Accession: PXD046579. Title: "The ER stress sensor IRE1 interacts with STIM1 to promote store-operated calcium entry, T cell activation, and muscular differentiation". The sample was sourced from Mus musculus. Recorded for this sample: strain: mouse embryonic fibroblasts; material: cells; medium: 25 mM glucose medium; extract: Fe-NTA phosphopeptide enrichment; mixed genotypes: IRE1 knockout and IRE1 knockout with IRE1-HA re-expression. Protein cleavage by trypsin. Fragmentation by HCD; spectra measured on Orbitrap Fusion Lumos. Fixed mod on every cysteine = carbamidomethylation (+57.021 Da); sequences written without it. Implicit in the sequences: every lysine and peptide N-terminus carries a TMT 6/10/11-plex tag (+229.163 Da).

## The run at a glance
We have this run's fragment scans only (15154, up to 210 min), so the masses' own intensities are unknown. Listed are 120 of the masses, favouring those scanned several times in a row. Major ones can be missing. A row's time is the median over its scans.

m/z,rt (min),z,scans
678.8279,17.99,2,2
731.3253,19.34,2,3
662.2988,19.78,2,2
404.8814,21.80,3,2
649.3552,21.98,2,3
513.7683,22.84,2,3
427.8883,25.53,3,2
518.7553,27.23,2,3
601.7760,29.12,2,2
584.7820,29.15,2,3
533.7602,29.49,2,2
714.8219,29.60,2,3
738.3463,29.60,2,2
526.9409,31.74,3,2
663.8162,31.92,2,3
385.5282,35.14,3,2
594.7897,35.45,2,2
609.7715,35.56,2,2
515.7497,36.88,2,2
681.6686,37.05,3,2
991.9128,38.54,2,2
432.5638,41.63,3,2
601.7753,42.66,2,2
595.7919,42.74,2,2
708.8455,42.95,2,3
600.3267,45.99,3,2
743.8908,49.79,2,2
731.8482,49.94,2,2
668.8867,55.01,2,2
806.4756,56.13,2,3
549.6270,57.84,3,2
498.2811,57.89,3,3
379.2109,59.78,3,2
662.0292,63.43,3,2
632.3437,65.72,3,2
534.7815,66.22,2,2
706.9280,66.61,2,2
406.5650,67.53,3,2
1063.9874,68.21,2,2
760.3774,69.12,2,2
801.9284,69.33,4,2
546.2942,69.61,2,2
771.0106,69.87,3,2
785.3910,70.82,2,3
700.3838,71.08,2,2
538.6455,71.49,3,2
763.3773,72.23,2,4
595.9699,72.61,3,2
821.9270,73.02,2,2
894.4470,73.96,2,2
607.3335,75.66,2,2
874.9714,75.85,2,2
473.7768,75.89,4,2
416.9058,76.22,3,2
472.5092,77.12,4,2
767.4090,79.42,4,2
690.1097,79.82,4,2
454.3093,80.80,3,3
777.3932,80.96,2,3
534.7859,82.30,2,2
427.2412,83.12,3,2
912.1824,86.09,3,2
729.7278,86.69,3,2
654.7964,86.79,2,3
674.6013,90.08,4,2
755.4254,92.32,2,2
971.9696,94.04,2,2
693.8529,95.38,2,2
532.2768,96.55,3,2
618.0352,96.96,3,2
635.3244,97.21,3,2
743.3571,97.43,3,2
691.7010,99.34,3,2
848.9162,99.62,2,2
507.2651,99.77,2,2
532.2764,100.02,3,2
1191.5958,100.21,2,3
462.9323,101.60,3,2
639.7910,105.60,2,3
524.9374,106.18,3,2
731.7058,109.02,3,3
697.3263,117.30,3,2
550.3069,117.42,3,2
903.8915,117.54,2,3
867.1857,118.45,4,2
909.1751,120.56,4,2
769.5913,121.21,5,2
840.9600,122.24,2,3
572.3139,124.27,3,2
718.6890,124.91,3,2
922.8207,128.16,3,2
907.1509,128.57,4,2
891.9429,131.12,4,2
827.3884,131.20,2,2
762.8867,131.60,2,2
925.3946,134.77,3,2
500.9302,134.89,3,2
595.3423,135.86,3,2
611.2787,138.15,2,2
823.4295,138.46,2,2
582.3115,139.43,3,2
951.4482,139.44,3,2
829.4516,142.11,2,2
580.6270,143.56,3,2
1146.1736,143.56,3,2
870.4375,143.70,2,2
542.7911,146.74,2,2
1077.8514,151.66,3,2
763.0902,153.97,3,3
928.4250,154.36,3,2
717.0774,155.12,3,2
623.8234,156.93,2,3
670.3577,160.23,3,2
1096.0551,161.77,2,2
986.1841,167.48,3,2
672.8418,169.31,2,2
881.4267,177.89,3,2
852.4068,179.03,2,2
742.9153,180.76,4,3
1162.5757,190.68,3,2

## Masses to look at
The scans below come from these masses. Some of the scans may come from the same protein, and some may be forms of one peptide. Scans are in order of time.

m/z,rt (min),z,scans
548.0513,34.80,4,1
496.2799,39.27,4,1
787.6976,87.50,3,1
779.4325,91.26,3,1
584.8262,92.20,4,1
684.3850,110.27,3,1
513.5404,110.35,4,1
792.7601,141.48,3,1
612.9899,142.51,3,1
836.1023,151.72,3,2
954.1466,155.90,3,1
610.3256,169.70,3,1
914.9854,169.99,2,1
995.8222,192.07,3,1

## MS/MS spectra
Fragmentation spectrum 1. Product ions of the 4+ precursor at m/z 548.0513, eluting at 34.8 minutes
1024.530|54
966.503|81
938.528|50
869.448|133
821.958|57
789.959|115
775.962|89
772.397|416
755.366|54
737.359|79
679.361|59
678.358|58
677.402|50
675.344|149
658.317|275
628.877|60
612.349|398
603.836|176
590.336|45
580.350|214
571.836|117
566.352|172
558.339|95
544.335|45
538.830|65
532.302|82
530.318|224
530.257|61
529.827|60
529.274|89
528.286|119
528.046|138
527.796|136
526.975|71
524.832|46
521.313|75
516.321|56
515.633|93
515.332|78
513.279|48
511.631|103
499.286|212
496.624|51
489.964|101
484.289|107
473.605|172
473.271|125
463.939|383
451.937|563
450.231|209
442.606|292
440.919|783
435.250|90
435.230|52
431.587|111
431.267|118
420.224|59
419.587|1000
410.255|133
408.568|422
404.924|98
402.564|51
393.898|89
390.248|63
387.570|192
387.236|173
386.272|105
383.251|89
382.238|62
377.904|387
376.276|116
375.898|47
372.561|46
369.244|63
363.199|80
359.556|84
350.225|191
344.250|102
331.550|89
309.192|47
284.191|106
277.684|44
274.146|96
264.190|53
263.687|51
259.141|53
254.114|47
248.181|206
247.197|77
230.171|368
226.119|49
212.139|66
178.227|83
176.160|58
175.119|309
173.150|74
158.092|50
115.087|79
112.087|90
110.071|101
Candidate sequences:
1. RPAPARPTM[Oxidation]PPPQPSSTR (prob. 99%)
Fragment assignments: {"b10+++": 440.92, "b9+++": 408.57, "y7": 772.40, "b9++": 612.35, "cleaved tag": 230.17, "y1": 175.12, "y6-NH3": 658.32, "b8-NH3++": 530.32, "y4": 450.23, "b9-NH3++": 603.84, "b11+++ M+1": 473.61, "y6": 675.34, "y8": 869.45, "b11+++": 473.27, "b6-NH3++": 431.27, "b1": 386.27, "y5++": 274.15, "R-NH3 immonium": 112.09, "y5-H2O": 529.27, "b8+++": 359.56, "y9": 966.50, "y3": 363.20, "b8++": 538.83, "y5-NH3": 530.26, "b8-H2O++": 529.83, "internal PPPQ": 420.22, "b13++": 821.96, "y7-NH3": 755.37, "y2-NH3": 259.14, "y8++": 435.23, "y1-NH3": 158.09, "b3++": 277.68}

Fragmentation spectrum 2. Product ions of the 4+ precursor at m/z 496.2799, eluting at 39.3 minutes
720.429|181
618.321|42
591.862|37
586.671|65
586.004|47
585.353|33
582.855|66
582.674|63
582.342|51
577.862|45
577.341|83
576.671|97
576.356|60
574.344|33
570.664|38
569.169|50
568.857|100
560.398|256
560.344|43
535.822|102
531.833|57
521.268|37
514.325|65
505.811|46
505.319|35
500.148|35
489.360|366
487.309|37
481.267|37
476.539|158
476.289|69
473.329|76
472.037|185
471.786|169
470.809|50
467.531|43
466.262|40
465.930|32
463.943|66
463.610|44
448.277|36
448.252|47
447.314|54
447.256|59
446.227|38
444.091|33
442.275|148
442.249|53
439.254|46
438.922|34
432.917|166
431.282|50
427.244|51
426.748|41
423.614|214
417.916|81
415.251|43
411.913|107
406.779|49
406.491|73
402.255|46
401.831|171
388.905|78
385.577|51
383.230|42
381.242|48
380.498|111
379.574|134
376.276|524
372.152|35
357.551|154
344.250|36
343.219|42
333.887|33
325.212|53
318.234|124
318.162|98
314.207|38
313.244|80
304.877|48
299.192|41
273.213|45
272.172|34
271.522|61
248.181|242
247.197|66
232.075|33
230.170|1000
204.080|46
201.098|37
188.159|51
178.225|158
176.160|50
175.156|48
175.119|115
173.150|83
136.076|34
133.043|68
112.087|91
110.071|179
Candidate sequences:
1. RKS[Phospho]QSHCALK (prob. 98%)
Fragment assignments: {"cleaved tag": 230.17, "y1": 376.28, "y2": 489.36, "y3": 560.40, "prec-H3PO4++++ M+1": 472.04, "y4": 720.43, "H immonium": 110.07, "prec-H3PO4++++": 471.79, "R-NH3 immonium": 112.09, "C(cam) immonium": 133.04, "b6-H3PO4++": 582.86, "b5-H3PO4++": 514.33, "b3-NH3++": 447.26, "b4-H3PO4++": 470.81, "b3-H3PO4++": 406.78}

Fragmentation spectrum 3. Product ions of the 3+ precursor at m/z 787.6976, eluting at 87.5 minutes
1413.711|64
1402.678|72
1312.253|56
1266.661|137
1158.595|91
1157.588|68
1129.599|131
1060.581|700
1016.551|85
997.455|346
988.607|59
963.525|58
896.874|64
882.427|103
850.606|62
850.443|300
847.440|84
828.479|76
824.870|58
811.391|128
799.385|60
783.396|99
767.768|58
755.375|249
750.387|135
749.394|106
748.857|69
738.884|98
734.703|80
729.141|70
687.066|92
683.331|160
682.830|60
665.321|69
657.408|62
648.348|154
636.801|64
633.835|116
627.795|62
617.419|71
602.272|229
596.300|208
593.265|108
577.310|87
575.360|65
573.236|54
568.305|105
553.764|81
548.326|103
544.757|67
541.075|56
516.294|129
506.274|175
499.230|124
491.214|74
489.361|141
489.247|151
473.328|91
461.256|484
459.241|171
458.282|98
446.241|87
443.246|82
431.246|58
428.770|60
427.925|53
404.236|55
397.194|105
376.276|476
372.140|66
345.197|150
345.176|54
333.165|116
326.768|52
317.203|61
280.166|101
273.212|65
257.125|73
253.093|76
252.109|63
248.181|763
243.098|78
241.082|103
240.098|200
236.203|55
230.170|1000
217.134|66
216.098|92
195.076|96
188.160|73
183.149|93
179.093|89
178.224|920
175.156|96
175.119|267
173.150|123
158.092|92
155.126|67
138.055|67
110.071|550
Candidate sequences:
1. DNHSQADHS[Phospho]PLTTAAPFSR (prob. 99%)
Fragment assignments: {"cleaved tag": 230.17, "y10": 1060.58, "H immonium": 110.07, "b7": 997.46, "y8": 850.44, "y1": 175.12, "b9-H3PO4++": 602.27, "b3": 596.30, "y4": 506.27, "b2": 459.24, "b4": 683.33, "y6": 648.35, "y4-NH3": 489.25, "b1": 345.20, "y12-H3PO4": 1266.66, "y11-H3PO4": 1129.60, "b5": 811.39, "b7++": 499.23, "b4-H2O++": 333.17, "y12-H3PO4++": 633.84, "y7": 749.39, "a3": 568.31, "b5-H2O++": 397.19, "b6": 882.43, "a5": 783.40, "y1-NH3": 158.09, "y5": 577.31, "b4-H2O": 665.32, "a1": 317.20, "a2": 431.25, "y9": 963.53, "internal TTAA": 345.18}

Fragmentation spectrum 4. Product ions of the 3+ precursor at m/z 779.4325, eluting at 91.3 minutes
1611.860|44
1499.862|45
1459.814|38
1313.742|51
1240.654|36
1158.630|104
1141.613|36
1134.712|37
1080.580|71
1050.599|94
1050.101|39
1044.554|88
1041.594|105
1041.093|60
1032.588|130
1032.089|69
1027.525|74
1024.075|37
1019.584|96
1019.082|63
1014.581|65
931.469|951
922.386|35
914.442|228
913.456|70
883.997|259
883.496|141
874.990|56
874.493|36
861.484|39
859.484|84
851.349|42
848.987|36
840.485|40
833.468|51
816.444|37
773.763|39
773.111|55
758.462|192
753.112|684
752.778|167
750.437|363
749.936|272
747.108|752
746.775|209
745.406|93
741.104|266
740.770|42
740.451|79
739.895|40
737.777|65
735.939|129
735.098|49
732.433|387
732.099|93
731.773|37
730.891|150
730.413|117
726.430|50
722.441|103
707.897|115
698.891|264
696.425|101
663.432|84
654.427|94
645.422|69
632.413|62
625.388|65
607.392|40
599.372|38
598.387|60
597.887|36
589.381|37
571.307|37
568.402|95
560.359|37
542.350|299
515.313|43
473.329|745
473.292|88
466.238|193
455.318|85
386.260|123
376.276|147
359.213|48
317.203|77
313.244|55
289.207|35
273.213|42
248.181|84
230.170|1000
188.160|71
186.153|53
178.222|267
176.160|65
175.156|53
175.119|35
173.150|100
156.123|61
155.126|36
Candidate sequences:
1. ERTEADLPKPTS[Phospho]PK (prob. 98%)
Fragment assignments: {"cleaved tag": 230.17, "b6": 931.47, "y2": 473.33, "b9++ M+1": 750.44, "y3-H3PO4": 542.35, "b9++": 749.94, "b12-H3PO4++ M+1": 884.00, "b6-NH3": 914.44, "prec-H3PO4+++": 746.78, "b6++": 466.24, "y1": 376.28, "b12-H3PO4++": 883.50, "internal LPK": 568.40, "y8-H3PO4++": 654.43, "b4": 745.41, "b7": 1044.55, "y2-H2O": 455.32, "y5-H3PO4": 740.45, "b7-NH3": 1027.53, "b6-H2O": 913.46, "b1": 359.21, "b2": 515.31, "prec-NH3+++": 773.76, "b5": 816.44, "b8++": 571.31, "b8": 1141.61, "y7-H3PO4++": 597.89, "b11++": 848.99}

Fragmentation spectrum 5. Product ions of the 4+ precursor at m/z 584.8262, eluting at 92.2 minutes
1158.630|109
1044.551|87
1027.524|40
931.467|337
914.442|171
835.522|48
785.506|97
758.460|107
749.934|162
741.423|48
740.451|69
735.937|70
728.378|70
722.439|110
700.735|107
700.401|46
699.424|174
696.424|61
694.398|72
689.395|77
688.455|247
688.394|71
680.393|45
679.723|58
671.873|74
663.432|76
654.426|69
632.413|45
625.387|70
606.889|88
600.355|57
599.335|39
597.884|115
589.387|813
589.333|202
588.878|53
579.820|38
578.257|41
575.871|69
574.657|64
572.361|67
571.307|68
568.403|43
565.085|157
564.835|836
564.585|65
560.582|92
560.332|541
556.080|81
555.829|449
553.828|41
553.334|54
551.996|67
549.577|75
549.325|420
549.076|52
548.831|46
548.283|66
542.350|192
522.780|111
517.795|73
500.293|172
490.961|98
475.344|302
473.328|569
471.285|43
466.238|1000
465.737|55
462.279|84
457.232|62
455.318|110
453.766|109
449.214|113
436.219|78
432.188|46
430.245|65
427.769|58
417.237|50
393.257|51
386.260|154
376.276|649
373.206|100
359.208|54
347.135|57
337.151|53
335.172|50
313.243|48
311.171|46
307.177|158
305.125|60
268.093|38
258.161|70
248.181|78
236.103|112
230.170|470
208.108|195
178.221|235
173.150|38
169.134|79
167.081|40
The same neutral mass as scan 4, at another charge. Recurring here: scan 4's b1, b6, b6++, b7, b8++, b9++, y1 and y2.
Candidate sequences:
1. ERTEADLPKPTS[Phospho]PK (prob. 95%)
Fragment assignments: {"b6++": 466.24, "y1": 376.28, "y2": 473.33, "prec-H3PO4++++": 560.33, "cleaved tag": 230.17, "b6": 931.47, "y3-H3PO4": 542.35, "b9+++": 500.29, "b6-NH3": 914.44, "b9++": 749.93, "y7-H3PO4++": 597.88, "b7++": 522.78, "y2-H2O": 455.32, "b4++": 373.21, "prec-H3PO4++++ M+1": 560.58, "b7": 1044.55, "b2++": 258.16, "b4-NH3": 728.38, "y5-H3PO4": 740.45, "y8-H3PO4++": 654.43, "b8++": 571.31, "b6-H2O++": 457.23, "b1": 359.21, "b9-NH3++": 741.42, "internal LPK": 568.40, "b7-NH3": 1027.52, "b3-NH3": 599.34}

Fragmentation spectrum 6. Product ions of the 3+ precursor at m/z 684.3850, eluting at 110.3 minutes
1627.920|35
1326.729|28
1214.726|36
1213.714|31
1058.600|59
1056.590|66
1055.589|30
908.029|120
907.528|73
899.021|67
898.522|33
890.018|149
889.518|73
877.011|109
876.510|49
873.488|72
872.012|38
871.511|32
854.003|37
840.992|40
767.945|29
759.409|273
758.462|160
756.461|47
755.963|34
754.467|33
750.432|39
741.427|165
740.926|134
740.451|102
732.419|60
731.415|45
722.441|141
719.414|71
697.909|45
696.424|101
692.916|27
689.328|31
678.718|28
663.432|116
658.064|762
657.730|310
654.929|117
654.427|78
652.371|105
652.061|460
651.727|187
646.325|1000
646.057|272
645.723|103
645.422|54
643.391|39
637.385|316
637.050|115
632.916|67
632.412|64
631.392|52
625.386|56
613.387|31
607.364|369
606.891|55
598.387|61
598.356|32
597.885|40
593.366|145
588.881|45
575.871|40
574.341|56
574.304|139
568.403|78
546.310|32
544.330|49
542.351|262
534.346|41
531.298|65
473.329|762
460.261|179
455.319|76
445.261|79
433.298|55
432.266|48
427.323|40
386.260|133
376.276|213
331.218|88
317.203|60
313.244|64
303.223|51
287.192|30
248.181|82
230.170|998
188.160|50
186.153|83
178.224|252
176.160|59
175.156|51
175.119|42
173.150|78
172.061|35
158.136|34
Against scan 4, the neutral mass is about 285.14 Da lighter. The peaks in common include scan 4's y1 and y2. Shifted by that mass, divided by the ion's charge: that scan's b4 to 460.26 (b2 here), b5 to 531.30 (b3 here), b6 to 646.33 (b4 here), b7 to 759.41 (b5 here), b9++ to 607.36 (b7++ here).
Candidate sequences:
1. TEADLPKPTS[Phospho]PK (prob. 98%)
Fragment assignments: {"b4": 646.33, "cleaved tag": 230.17, "y2": 473.33, "b7++": 607.36, "b5": 759.41, "y3-H3PO4": 542.35, "y1": 376.28, "prec-H3PO4+++": 651.73, "b2": 460.26, "b10-H3PO4++ M+1": 741.43, "b10-H3PO4++": 740.93, "y8-H3PO4++ M+1": 654.93, "y5-H3PO4": 740.45, "b1": 331.22, "y8-H3PO4++": 654.43, "internal LPK": 568.40, "y2-H2O": 455.32, "b3": 531.30, "a1": 303.22, "a2": 432.27, "a5": 731.42, "y7-H3PO4++": 597.89, "b7 M+1": 1214.73, "b7": 1213.71}

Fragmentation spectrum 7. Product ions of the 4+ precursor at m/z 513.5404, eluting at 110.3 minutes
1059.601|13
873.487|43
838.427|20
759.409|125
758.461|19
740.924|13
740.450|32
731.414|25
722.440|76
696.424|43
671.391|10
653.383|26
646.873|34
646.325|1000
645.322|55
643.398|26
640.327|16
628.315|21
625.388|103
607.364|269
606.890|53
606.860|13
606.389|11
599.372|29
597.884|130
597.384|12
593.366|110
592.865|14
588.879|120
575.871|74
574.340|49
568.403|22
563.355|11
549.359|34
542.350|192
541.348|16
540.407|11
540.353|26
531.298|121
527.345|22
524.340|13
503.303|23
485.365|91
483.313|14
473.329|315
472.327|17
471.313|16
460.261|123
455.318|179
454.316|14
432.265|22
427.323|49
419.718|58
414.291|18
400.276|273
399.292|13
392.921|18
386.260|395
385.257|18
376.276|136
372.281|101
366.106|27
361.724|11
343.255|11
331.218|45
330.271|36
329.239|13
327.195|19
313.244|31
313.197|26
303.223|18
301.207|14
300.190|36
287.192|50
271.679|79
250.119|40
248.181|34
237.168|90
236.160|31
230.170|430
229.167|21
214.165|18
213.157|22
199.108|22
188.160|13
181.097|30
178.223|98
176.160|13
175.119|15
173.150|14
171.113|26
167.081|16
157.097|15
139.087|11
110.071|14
The same neutral mass as scan 6, at another charge and at about the same time. Recurring here: scan 6's b1, b2, b3, b4, b5, b7++, y1 and y2.
Candidate sequences:
1. TEADLPKPTS[Phospho]PK (prob. 99%)
Fragment assignments: {"b4": 646.33, "cleaved tag": 230.17, "y2": 473.33, "b7++": 607.36, "y3-H3PO4": 542.35, "y2-H2O": 455.32, "y1": 376.28, "y7-H3PO4++": 597.88, "b5": 759.41, "b2": 460.26, "b3": 531.30, "y2++": 237.17, "y3-H3PO4++": 271.68, "y5++": 419.72, "b1": 331.22, "y6-H3PO4++": 549.36, "y7++": 646.87, "y5-H3PO4": 740.45, "internal PT-H2O": 181.10, "internal PTS[Phospho]": 366.11, "internal PT-CO": 171.11, "y4-H3PO4": 643.40, "a5": 731.41, "a3": 503.30, "internal PT": 199.11, "internal LPK": 568.40, "a2": 432.27, "b4-H2O": 628.32, "y5": 838.43, "a1": 303.22, "y3": 640.33, "b10-H3PO4++": 740.92}

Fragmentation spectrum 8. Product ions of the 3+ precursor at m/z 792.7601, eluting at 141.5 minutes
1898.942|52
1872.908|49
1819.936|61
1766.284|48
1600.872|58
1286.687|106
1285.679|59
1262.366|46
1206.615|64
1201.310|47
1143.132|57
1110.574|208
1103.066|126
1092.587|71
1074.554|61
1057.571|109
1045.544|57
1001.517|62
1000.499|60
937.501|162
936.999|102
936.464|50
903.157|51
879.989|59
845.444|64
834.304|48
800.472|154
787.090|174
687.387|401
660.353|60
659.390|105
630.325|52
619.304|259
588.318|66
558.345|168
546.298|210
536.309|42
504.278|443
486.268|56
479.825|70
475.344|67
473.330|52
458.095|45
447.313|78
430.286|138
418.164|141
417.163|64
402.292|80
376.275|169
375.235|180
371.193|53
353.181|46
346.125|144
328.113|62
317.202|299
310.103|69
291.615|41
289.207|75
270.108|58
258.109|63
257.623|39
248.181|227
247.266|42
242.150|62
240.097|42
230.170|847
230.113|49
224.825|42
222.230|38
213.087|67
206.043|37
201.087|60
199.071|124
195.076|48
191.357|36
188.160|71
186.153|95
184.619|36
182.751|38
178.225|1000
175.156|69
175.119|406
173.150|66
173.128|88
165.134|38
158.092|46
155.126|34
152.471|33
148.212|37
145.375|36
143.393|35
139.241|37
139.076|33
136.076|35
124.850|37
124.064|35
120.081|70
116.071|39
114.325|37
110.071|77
Candidate sequences:
1. SIQEIQELDKDDESLR (prob. 99%)
Fragment assignments: {"cleaved tag": 230.17, "y4": 504.28, "y1": 175.12, "b4": 687.39, "b1": 317.20, "y5": 619.30, "y7++": 546.30, "y3": 375.24, "prec-NH3+++": 787.09, "b3": 558.35, "b12++ M+1": 937.50, "b5": 800.47, "b2": 430.29, "b7": 1057.57, "a4": 659.39, "b12++": 937.00, "a2": 402.29, "a1": 289.21, "internal DKD": 588.32, "y8": 1206.62, "y12++": 845.44, "b13++": 1001.52, "y7-NH3": 1074.55, "y9++": 660.35, "b9": 1285.68, "y4-H2O": 486.27, "internal IQE": 371.19, "internal IQE-H2O": 353.18, "y1-NH3": 158.09}

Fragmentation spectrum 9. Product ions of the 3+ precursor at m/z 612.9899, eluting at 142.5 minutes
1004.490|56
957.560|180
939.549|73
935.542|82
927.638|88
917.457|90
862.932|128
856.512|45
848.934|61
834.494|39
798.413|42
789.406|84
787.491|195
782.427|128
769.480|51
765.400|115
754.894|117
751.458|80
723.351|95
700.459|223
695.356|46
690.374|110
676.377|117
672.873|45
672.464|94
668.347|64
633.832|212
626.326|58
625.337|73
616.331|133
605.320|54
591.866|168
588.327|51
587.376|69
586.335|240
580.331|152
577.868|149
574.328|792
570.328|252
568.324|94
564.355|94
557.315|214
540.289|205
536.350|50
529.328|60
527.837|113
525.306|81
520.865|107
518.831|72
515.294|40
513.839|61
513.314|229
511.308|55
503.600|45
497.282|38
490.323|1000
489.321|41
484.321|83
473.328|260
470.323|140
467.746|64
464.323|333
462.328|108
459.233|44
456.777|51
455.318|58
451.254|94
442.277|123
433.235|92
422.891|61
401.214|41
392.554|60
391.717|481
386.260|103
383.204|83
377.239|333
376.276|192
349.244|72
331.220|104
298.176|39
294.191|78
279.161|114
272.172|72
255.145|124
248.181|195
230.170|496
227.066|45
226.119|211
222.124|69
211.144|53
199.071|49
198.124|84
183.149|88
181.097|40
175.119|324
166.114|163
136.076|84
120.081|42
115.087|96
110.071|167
Candidate sequences:
1. FLPISST[Phospho]PQPERR (prob. 95%)
Fragment assignments: {"b2": 490.32, "cleaved tag": 230.17, "y6++": 391.72, "b1": 377.24, "y1": 175.12, "b4": 700.46, "y4": 557.32, "y4-NH3": 540.29, "b5": 787.49, "b7-H3PO4": 957.56, "y2++": 166.11, "prec-H3PO4+++": 580.33, "y6": 782.43, "y6-NH3": 765.40, "y4++": 279.16, "a2": 462.33, "y2": 331.22, "a4": 672.46, "y7-H3PO4++": 433.24, "y6-NH3++": 383.20, "y11-H3PO4++": 625.34, "a1": 349.24, "y3-NH3++": 222.12, "b3": 587.38, "y5-NH3": 668.35, "b5-H2O": 769.48, "b6-H2O": 856.51, "F immonium": 120.08, "internal PIS": 298.18}

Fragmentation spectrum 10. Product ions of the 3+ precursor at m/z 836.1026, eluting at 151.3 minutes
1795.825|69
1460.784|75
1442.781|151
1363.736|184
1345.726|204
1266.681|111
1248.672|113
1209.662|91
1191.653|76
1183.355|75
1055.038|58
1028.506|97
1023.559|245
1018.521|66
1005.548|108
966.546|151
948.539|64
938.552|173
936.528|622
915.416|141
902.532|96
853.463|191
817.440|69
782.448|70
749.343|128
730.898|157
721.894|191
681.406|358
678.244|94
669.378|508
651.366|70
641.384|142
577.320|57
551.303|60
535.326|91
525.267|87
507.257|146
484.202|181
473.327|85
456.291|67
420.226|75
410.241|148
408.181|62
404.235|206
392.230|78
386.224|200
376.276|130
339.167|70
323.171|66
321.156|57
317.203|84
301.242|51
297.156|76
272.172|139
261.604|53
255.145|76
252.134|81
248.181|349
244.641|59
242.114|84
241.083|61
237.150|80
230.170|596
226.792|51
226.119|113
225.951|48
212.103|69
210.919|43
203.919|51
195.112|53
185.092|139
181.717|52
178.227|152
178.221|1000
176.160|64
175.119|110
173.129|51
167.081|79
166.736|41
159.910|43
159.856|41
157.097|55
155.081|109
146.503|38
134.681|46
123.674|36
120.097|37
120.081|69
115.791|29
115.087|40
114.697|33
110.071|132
Candidate sequences:
1. SS[Phospho]PPAPSLPPGSVSPGTPQALPR (prob. 85%)
2. SSPPAPS[Phospho]LPPGSVSPGTPQALPR (prob. 10%)
Fragment assignments (top candidate): {"y9": 936.53, "cleaved tag": 230.17, "y6": 681.41, "y10": 1023.56, "y14-H2O": 1345.73, "b2-H3PO4": 386.22, "y15-H2O++": 721.89, "y14": 1363.74, "b2": 484.20, "y15++": 730.90, "y15-H2O": 1442.78, "internal PQAL": 410.24, "b7-H2O": 915.42, "y2": 272.17, "b5": 749.34, "y13-H2O": 1248.67, "y13": 1266.68, "y1": 175.12, "y10-H2O": 1005.55, "b8-H2O": 1028.51, "y12": 1209.66, "internal PPGSVS": 525.27, "internal PGS": 242.11, "b1": 317.20, "internal PPG": 252.13, "y12-H2O": 1191.65, "internal PQA": 297.16, "y2-NH3": 255.15, "y15": 1460.78, "y7": 782.45, "b5-H3PO4": 651.37, "internal PPGS": 339.17, "y4": 456.29, "b8-H3PO4": 948.54}

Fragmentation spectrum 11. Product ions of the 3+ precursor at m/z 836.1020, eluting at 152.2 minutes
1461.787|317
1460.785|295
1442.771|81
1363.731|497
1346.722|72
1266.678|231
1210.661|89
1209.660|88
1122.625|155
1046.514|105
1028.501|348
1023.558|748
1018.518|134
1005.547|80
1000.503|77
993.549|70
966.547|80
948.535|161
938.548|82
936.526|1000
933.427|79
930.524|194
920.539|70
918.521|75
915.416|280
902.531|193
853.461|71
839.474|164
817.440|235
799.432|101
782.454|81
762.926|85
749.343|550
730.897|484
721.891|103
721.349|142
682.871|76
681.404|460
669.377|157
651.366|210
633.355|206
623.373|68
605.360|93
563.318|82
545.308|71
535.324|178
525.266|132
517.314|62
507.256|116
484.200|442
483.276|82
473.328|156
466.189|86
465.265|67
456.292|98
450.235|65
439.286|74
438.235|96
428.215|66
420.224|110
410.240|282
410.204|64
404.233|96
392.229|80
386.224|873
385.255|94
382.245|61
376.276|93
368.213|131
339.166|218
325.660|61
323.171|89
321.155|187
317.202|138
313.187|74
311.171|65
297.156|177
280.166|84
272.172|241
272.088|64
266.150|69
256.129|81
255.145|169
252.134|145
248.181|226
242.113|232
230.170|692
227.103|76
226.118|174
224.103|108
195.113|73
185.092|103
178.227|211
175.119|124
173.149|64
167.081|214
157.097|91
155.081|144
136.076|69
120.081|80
Same precursor as scan 10. The peaks in common include scan 10's y7, y9, y10, y12, y13, y14, y15 and y15++.
Candidate sequences:
1. SS[Phospho]PPAPSLPPGSVSPGTPQALPR (prob. 99%)
Fragment assignments: {"y9": 936.53, "b2-H3PO4": 386.22, "y10": 1023.56, "cleaved tag": 230.17, "b5": 749.34, "y14": 1363.73, "y15++": 730.90, "y6": 681.40, "b2": 484.20, "b8-H2O": 1028.50, "y15 M+1": 1461.79, "y15": 1460.79, "internal PQAL": 410.24, "b7-H2O": 915.42, "y2": 272.17, "internal PGS": 242.11, "y13": 1266.68, "internal PPGS": 339.17, "internal PS-H2O": 167.08, "b5-H3PO4": 651.37, "internal PQA": 297.16, "internal PQ": 226.12, "y2-NH3": 255.15, "y8": 839.47, "b8-H3PO4": 948.54, "y11": 1122.63, "internal PPG": 252.13, "internal PG": 155.08, "a5": 721.35, "b1": 317.20, "a8": 1018.52, "internal PPGSVS": 525.27, "y1": 175.12, "internal PGS-H2O": 224.10, "b8": 1046.51, "y15-H2O++": 721.89, "internal PS": 185.09, "y4": 456.29, "internal PPGSV": 438.24, "y3": 385.26, "internal PS-CO": 157.10, "y12 M+1": 1210.66, "y12": 1209.66, "b2-H2O": 466.19, "internal PPAPSL": 563.32, "b3-H3PO4": 483.28, "y7": 782.45, "y15-H2O": 1442.77, "internal APS": 256.13, "y10-H2O": 1005.55, "b7": 933.43, "y9-H2O": 918.52, "internal QAL": 313.19, "internal PP": 195.11, "internal PPA": 266.15, "internal PGSVS": 428.22, "internal PPAPS": 450.24}

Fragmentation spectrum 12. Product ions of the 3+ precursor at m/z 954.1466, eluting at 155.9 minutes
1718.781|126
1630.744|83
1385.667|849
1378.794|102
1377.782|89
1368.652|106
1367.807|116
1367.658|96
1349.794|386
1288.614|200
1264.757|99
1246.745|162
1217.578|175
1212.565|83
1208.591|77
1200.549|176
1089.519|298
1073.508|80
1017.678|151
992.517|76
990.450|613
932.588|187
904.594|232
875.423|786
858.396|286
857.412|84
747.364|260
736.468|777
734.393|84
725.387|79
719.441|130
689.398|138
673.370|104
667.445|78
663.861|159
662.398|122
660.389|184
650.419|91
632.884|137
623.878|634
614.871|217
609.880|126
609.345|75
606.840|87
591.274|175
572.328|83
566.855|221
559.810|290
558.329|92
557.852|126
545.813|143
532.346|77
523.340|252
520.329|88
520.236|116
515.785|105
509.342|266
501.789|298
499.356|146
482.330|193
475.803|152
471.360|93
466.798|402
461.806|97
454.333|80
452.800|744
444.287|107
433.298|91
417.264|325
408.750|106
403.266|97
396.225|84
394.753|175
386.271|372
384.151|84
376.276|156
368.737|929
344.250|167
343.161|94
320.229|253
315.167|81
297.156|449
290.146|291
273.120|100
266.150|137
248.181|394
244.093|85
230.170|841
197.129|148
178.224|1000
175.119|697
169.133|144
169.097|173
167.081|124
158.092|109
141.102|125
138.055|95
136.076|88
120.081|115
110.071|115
Candidate sequences:
1. RLPAS[Phospho]PVISNMPAQVDQGVATEDR (prob. 99%)
Fragment assignments: {"b5-H3PO4++": 368.74, "y13": 1385.67, "cleaved tag": 230.17, "y8": 875.42, "b5-H3PO4": 736.47, "y1": 175.12, "b10-H3PO4++": 623.88, "y9": 990.45, "internal PAQ": 297.16, "b7-H3PO4++": 466.80, "b1": 386.27, "b6-H3PO4++": 417.26, "y10": 1089.52, "y2": 290.15, "y8-NH3": 858.40, "y7": 747.36, "b8-H3PO4++": 523.34, "b9-H3PO4++": 566.86, "y12": 1288.61, "b2-NH3": 482.33, "b7-H3PO4": 932.59, "y11-NH3": 1200.55, "y5": 591.27, "y11": 1217.58, "internal PA": 169.10, "b10-H3PO4": 1246.75, "b10-H2O++": 663.86, "internal PV": 197.13, "b2": 499.36, "internal PV-CO": 169.13, "b11-H3PO4++": 689.40, "internal PA-CO": 141.10, "y4": 520.24, "y1-NH3": 158.09, "y13-NH3": 1368.65, "b7++": 515.79, "b11-H3PO4 M+1": 1378.79, "y2-NH3": 273.12, "y13-H2O": 1367.66, "internal QVD": 343.16, "a2": 471.36, "b4-NH3": 650.42, "b11-H3PO4": 1377.78, "b9-H2O++": 606.84, "internal DQ": 244.09, "y8-H2O": 857.41, "internal PAQV": 396.23, "y15": 1630.74, "b8++": 572.33, "internal ISN": 315.17, "b4": 667.45}

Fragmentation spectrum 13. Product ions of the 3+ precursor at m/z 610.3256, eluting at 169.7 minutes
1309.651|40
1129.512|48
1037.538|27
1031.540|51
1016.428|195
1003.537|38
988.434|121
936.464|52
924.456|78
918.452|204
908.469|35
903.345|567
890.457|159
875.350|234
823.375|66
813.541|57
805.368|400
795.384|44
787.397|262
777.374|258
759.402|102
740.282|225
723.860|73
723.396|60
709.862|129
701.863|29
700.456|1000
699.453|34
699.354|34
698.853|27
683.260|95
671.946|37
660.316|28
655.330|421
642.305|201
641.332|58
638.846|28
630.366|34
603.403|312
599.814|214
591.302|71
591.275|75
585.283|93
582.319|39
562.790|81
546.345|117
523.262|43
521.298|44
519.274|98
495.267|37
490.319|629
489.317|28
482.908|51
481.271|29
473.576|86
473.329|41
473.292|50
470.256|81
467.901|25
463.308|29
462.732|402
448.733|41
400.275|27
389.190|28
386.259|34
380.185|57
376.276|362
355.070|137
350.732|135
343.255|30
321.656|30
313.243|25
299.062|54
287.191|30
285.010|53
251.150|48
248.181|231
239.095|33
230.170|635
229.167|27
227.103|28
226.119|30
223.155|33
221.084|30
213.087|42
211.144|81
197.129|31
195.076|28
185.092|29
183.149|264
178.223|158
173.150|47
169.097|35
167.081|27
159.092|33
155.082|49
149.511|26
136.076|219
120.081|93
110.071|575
Candidate sequences:
1. GNS[Phospho]DGYIIPINK (prob. 99%)
Fragment assignments: {"y4": 700.46, "cleaved tag": 230.17, "y2": 490.32, "b6": 903.35, "b6-H3PO4": 805.37, "y1": 376.28, "y3": 603.40, "internal IP-CO": 183.15, "a6": 875.35, "b5": 740.28, "Y immonium": 136.08, "b7-H3PO4": 918.45, "b5-H3PO4": 642.31, "b7": 1016.43, "y4++": 350.73, "a7": 988.43, "b4": 683.26, "b4-H3PO4": 585.28, "internal IP": 211.14, "b3-H3PO4": 470.26, "y5": 813.54, "b8-H3PO4": 1031.54, "y2-NH3": 473.29, "b8": 1129.51, "b1": 287.19}

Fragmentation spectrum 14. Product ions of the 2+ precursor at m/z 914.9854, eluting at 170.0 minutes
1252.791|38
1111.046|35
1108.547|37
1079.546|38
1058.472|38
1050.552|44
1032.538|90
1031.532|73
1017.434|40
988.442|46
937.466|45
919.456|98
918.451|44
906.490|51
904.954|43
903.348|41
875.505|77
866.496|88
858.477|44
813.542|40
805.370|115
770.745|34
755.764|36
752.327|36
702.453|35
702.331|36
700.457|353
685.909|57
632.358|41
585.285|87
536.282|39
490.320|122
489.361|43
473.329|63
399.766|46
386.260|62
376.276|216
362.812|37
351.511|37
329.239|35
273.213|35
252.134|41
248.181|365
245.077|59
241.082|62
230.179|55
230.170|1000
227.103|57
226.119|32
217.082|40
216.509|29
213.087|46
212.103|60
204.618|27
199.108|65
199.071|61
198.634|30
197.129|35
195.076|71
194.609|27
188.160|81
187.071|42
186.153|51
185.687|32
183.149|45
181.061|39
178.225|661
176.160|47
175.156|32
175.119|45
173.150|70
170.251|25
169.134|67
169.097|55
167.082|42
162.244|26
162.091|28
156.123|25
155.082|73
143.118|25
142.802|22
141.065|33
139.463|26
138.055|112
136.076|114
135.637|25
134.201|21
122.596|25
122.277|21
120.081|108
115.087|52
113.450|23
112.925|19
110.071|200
Same neutral mass as scan 13, at another charge and at about the same time. Shared peaks include scan 13's b6, y1, y2, y4 and y5.
Candidate sequences:
1. GNS[Phospho]DGYIIPINK (prob. 99%)
Fragment assignments: {"cleaved tag": 230.17, "y4": 700.46, "y1": 376.28, "y2": 490.32, "b6-H3PO4": 805.37, "Y immonium": 136.08, "b8-H3PO4 M+1": 1032.54, "b4-H3PO4": 585.29, "b8-H3PO4": 1031.53, "b7-H3PO4": 918.45, "b6": 903.35, "y5": 813.54}

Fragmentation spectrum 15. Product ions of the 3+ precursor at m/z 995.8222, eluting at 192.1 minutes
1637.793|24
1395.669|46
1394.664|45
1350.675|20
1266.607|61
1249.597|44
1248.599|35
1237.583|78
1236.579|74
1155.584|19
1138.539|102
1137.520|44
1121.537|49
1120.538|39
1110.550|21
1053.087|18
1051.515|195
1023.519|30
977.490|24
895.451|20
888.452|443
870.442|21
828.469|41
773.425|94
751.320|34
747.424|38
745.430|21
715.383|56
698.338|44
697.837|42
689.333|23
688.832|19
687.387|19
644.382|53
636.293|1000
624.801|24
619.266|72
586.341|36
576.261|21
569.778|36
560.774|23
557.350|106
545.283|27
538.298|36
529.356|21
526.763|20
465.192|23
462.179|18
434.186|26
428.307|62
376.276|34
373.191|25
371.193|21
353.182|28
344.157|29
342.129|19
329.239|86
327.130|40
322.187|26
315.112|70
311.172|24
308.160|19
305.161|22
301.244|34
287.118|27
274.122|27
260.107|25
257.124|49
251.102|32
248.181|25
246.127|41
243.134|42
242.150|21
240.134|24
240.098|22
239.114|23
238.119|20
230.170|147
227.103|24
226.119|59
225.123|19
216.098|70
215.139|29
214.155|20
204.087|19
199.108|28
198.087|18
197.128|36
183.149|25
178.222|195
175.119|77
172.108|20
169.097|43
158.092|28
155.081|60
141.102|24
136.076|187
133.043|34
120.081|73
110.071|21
Candidate sequences:
1. VVESEDYSQQLEIVCLIDPGCFR (prob. 99%)
Fragment assignments: {"y5": 636.29, "b6": 888.45, "b7": 1051.52, "Y immonium": 136.08, "cleaved tag": 230.17, "b3": 557.35, "b8": 1138.54, "b5": 773.43, "b1": 329.24, "y10 M+1": 1237.58, "y1": 175.12, "y10": 1236.58, "F immonium": 120.08, "y5-NH3": 619.27, "internal PGC": 315.11, "internal SQ": 216.10, "b2": 428.31, "b9": 1266.61, "internal PG": 155.08, "b4": 644.38, "b8-H2O M+1": 1121.54, "internal QQ": 257.12, "b10 M+1": 1395.67, "b10": 1394.66, "y9": 1137.52, "b9-H2O M+1": 1249.60, "internal LE": 243.13, "internal CL-CO": 246.13, "b8-H2O": 1120.54, "b9-H2O": 1248.60, "a1": 301.24, "y6": 751.32, "C(cam) immonium": 133.04, "internal YS": 251.10, "a7": 1023.52, "internal SQQ": 344.16, "internal LE-CO": 215.14, "internal QLE-H2O": 353.18, "y1-NH3": 158.09, "internal CL": 274.12, "y2": 322.19, "internal VC": 260.11, "internal IVC": 373.19, "y8": 977.49, "y3-NH3": 465.19, "y2-NH3": 305.16, "a5": 745.43, "a3": 529.36, "internal QLE": 371.19, "internal QL": 242.15, "b6-H2O": 870.44, "a8": 1110.55, "internal QL-CO": 214.16, "internal LE-H2O": 225.12, "internal PGCF": 462.18, "internal SQ-H2O": 198.09}

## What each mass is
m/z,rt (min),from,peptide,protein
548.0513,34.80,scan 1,RPAPARPTM[Oxidation]PPPQPSSTR,Sh3bp1
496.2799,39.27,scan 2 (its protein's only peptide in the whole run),RKS[Phospho]QSHCALK,Mynn (rests on one peptide)
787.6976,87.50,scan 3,DNHSQADHS[Phospho]PLTTAAPFSR,Sh3bp1
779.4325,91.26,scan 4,ERTEADLPKPTS[Phospho]PK,Sh3bp1
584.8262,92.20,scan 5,ERTEADLPKPTS[Phospho]PK,Sh3bp1
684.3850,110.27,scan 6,TEADLPKPTS[Phospho]PK,Sh3bp1
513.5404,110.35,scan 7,TEADLPKPTS[Phospho]PK,Sh3bp1
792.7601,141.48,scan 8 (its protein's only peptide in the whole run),SIQEIQELDKDDESLR,Arhgdia (rests on one peptide)
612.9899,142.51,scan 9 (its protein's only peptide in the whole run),FLPISST[Phospho]PQPERR,Spire1 (rests on one peptide)
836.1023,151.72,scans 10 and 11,SS[Phospho]PPAPSLPPGSVSPGTPQALPR,Sh3bp1
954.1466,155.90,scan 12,RLPAS[Phospho]PVISNMPAQVDQGVATEDR,Sh3bp1
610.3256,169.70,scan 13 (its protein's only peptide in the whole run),GNS[Phospho]DGYIIPINK,Adgrl2 (rests on one peptide)
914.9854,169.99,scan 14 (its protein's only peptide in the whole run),GNS[Phospho]DGYIIPINK,Adgrl2 (rests on one peptide)
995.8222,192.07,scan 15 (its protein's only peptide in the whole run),VVESEDYSQQLEIVCLIDPGCFR,Sbds (rests on one peptide)

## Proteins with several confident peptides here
- Scans 1, 3, 4, 5, 6, 7, 10, 11 and 12: 6 peptides of SH3 domain-binding protein 1 (Sh3bp1, P55194). These scans cover residues 254-272, 524-537, 558-598 and 628-651 of its 680 residues.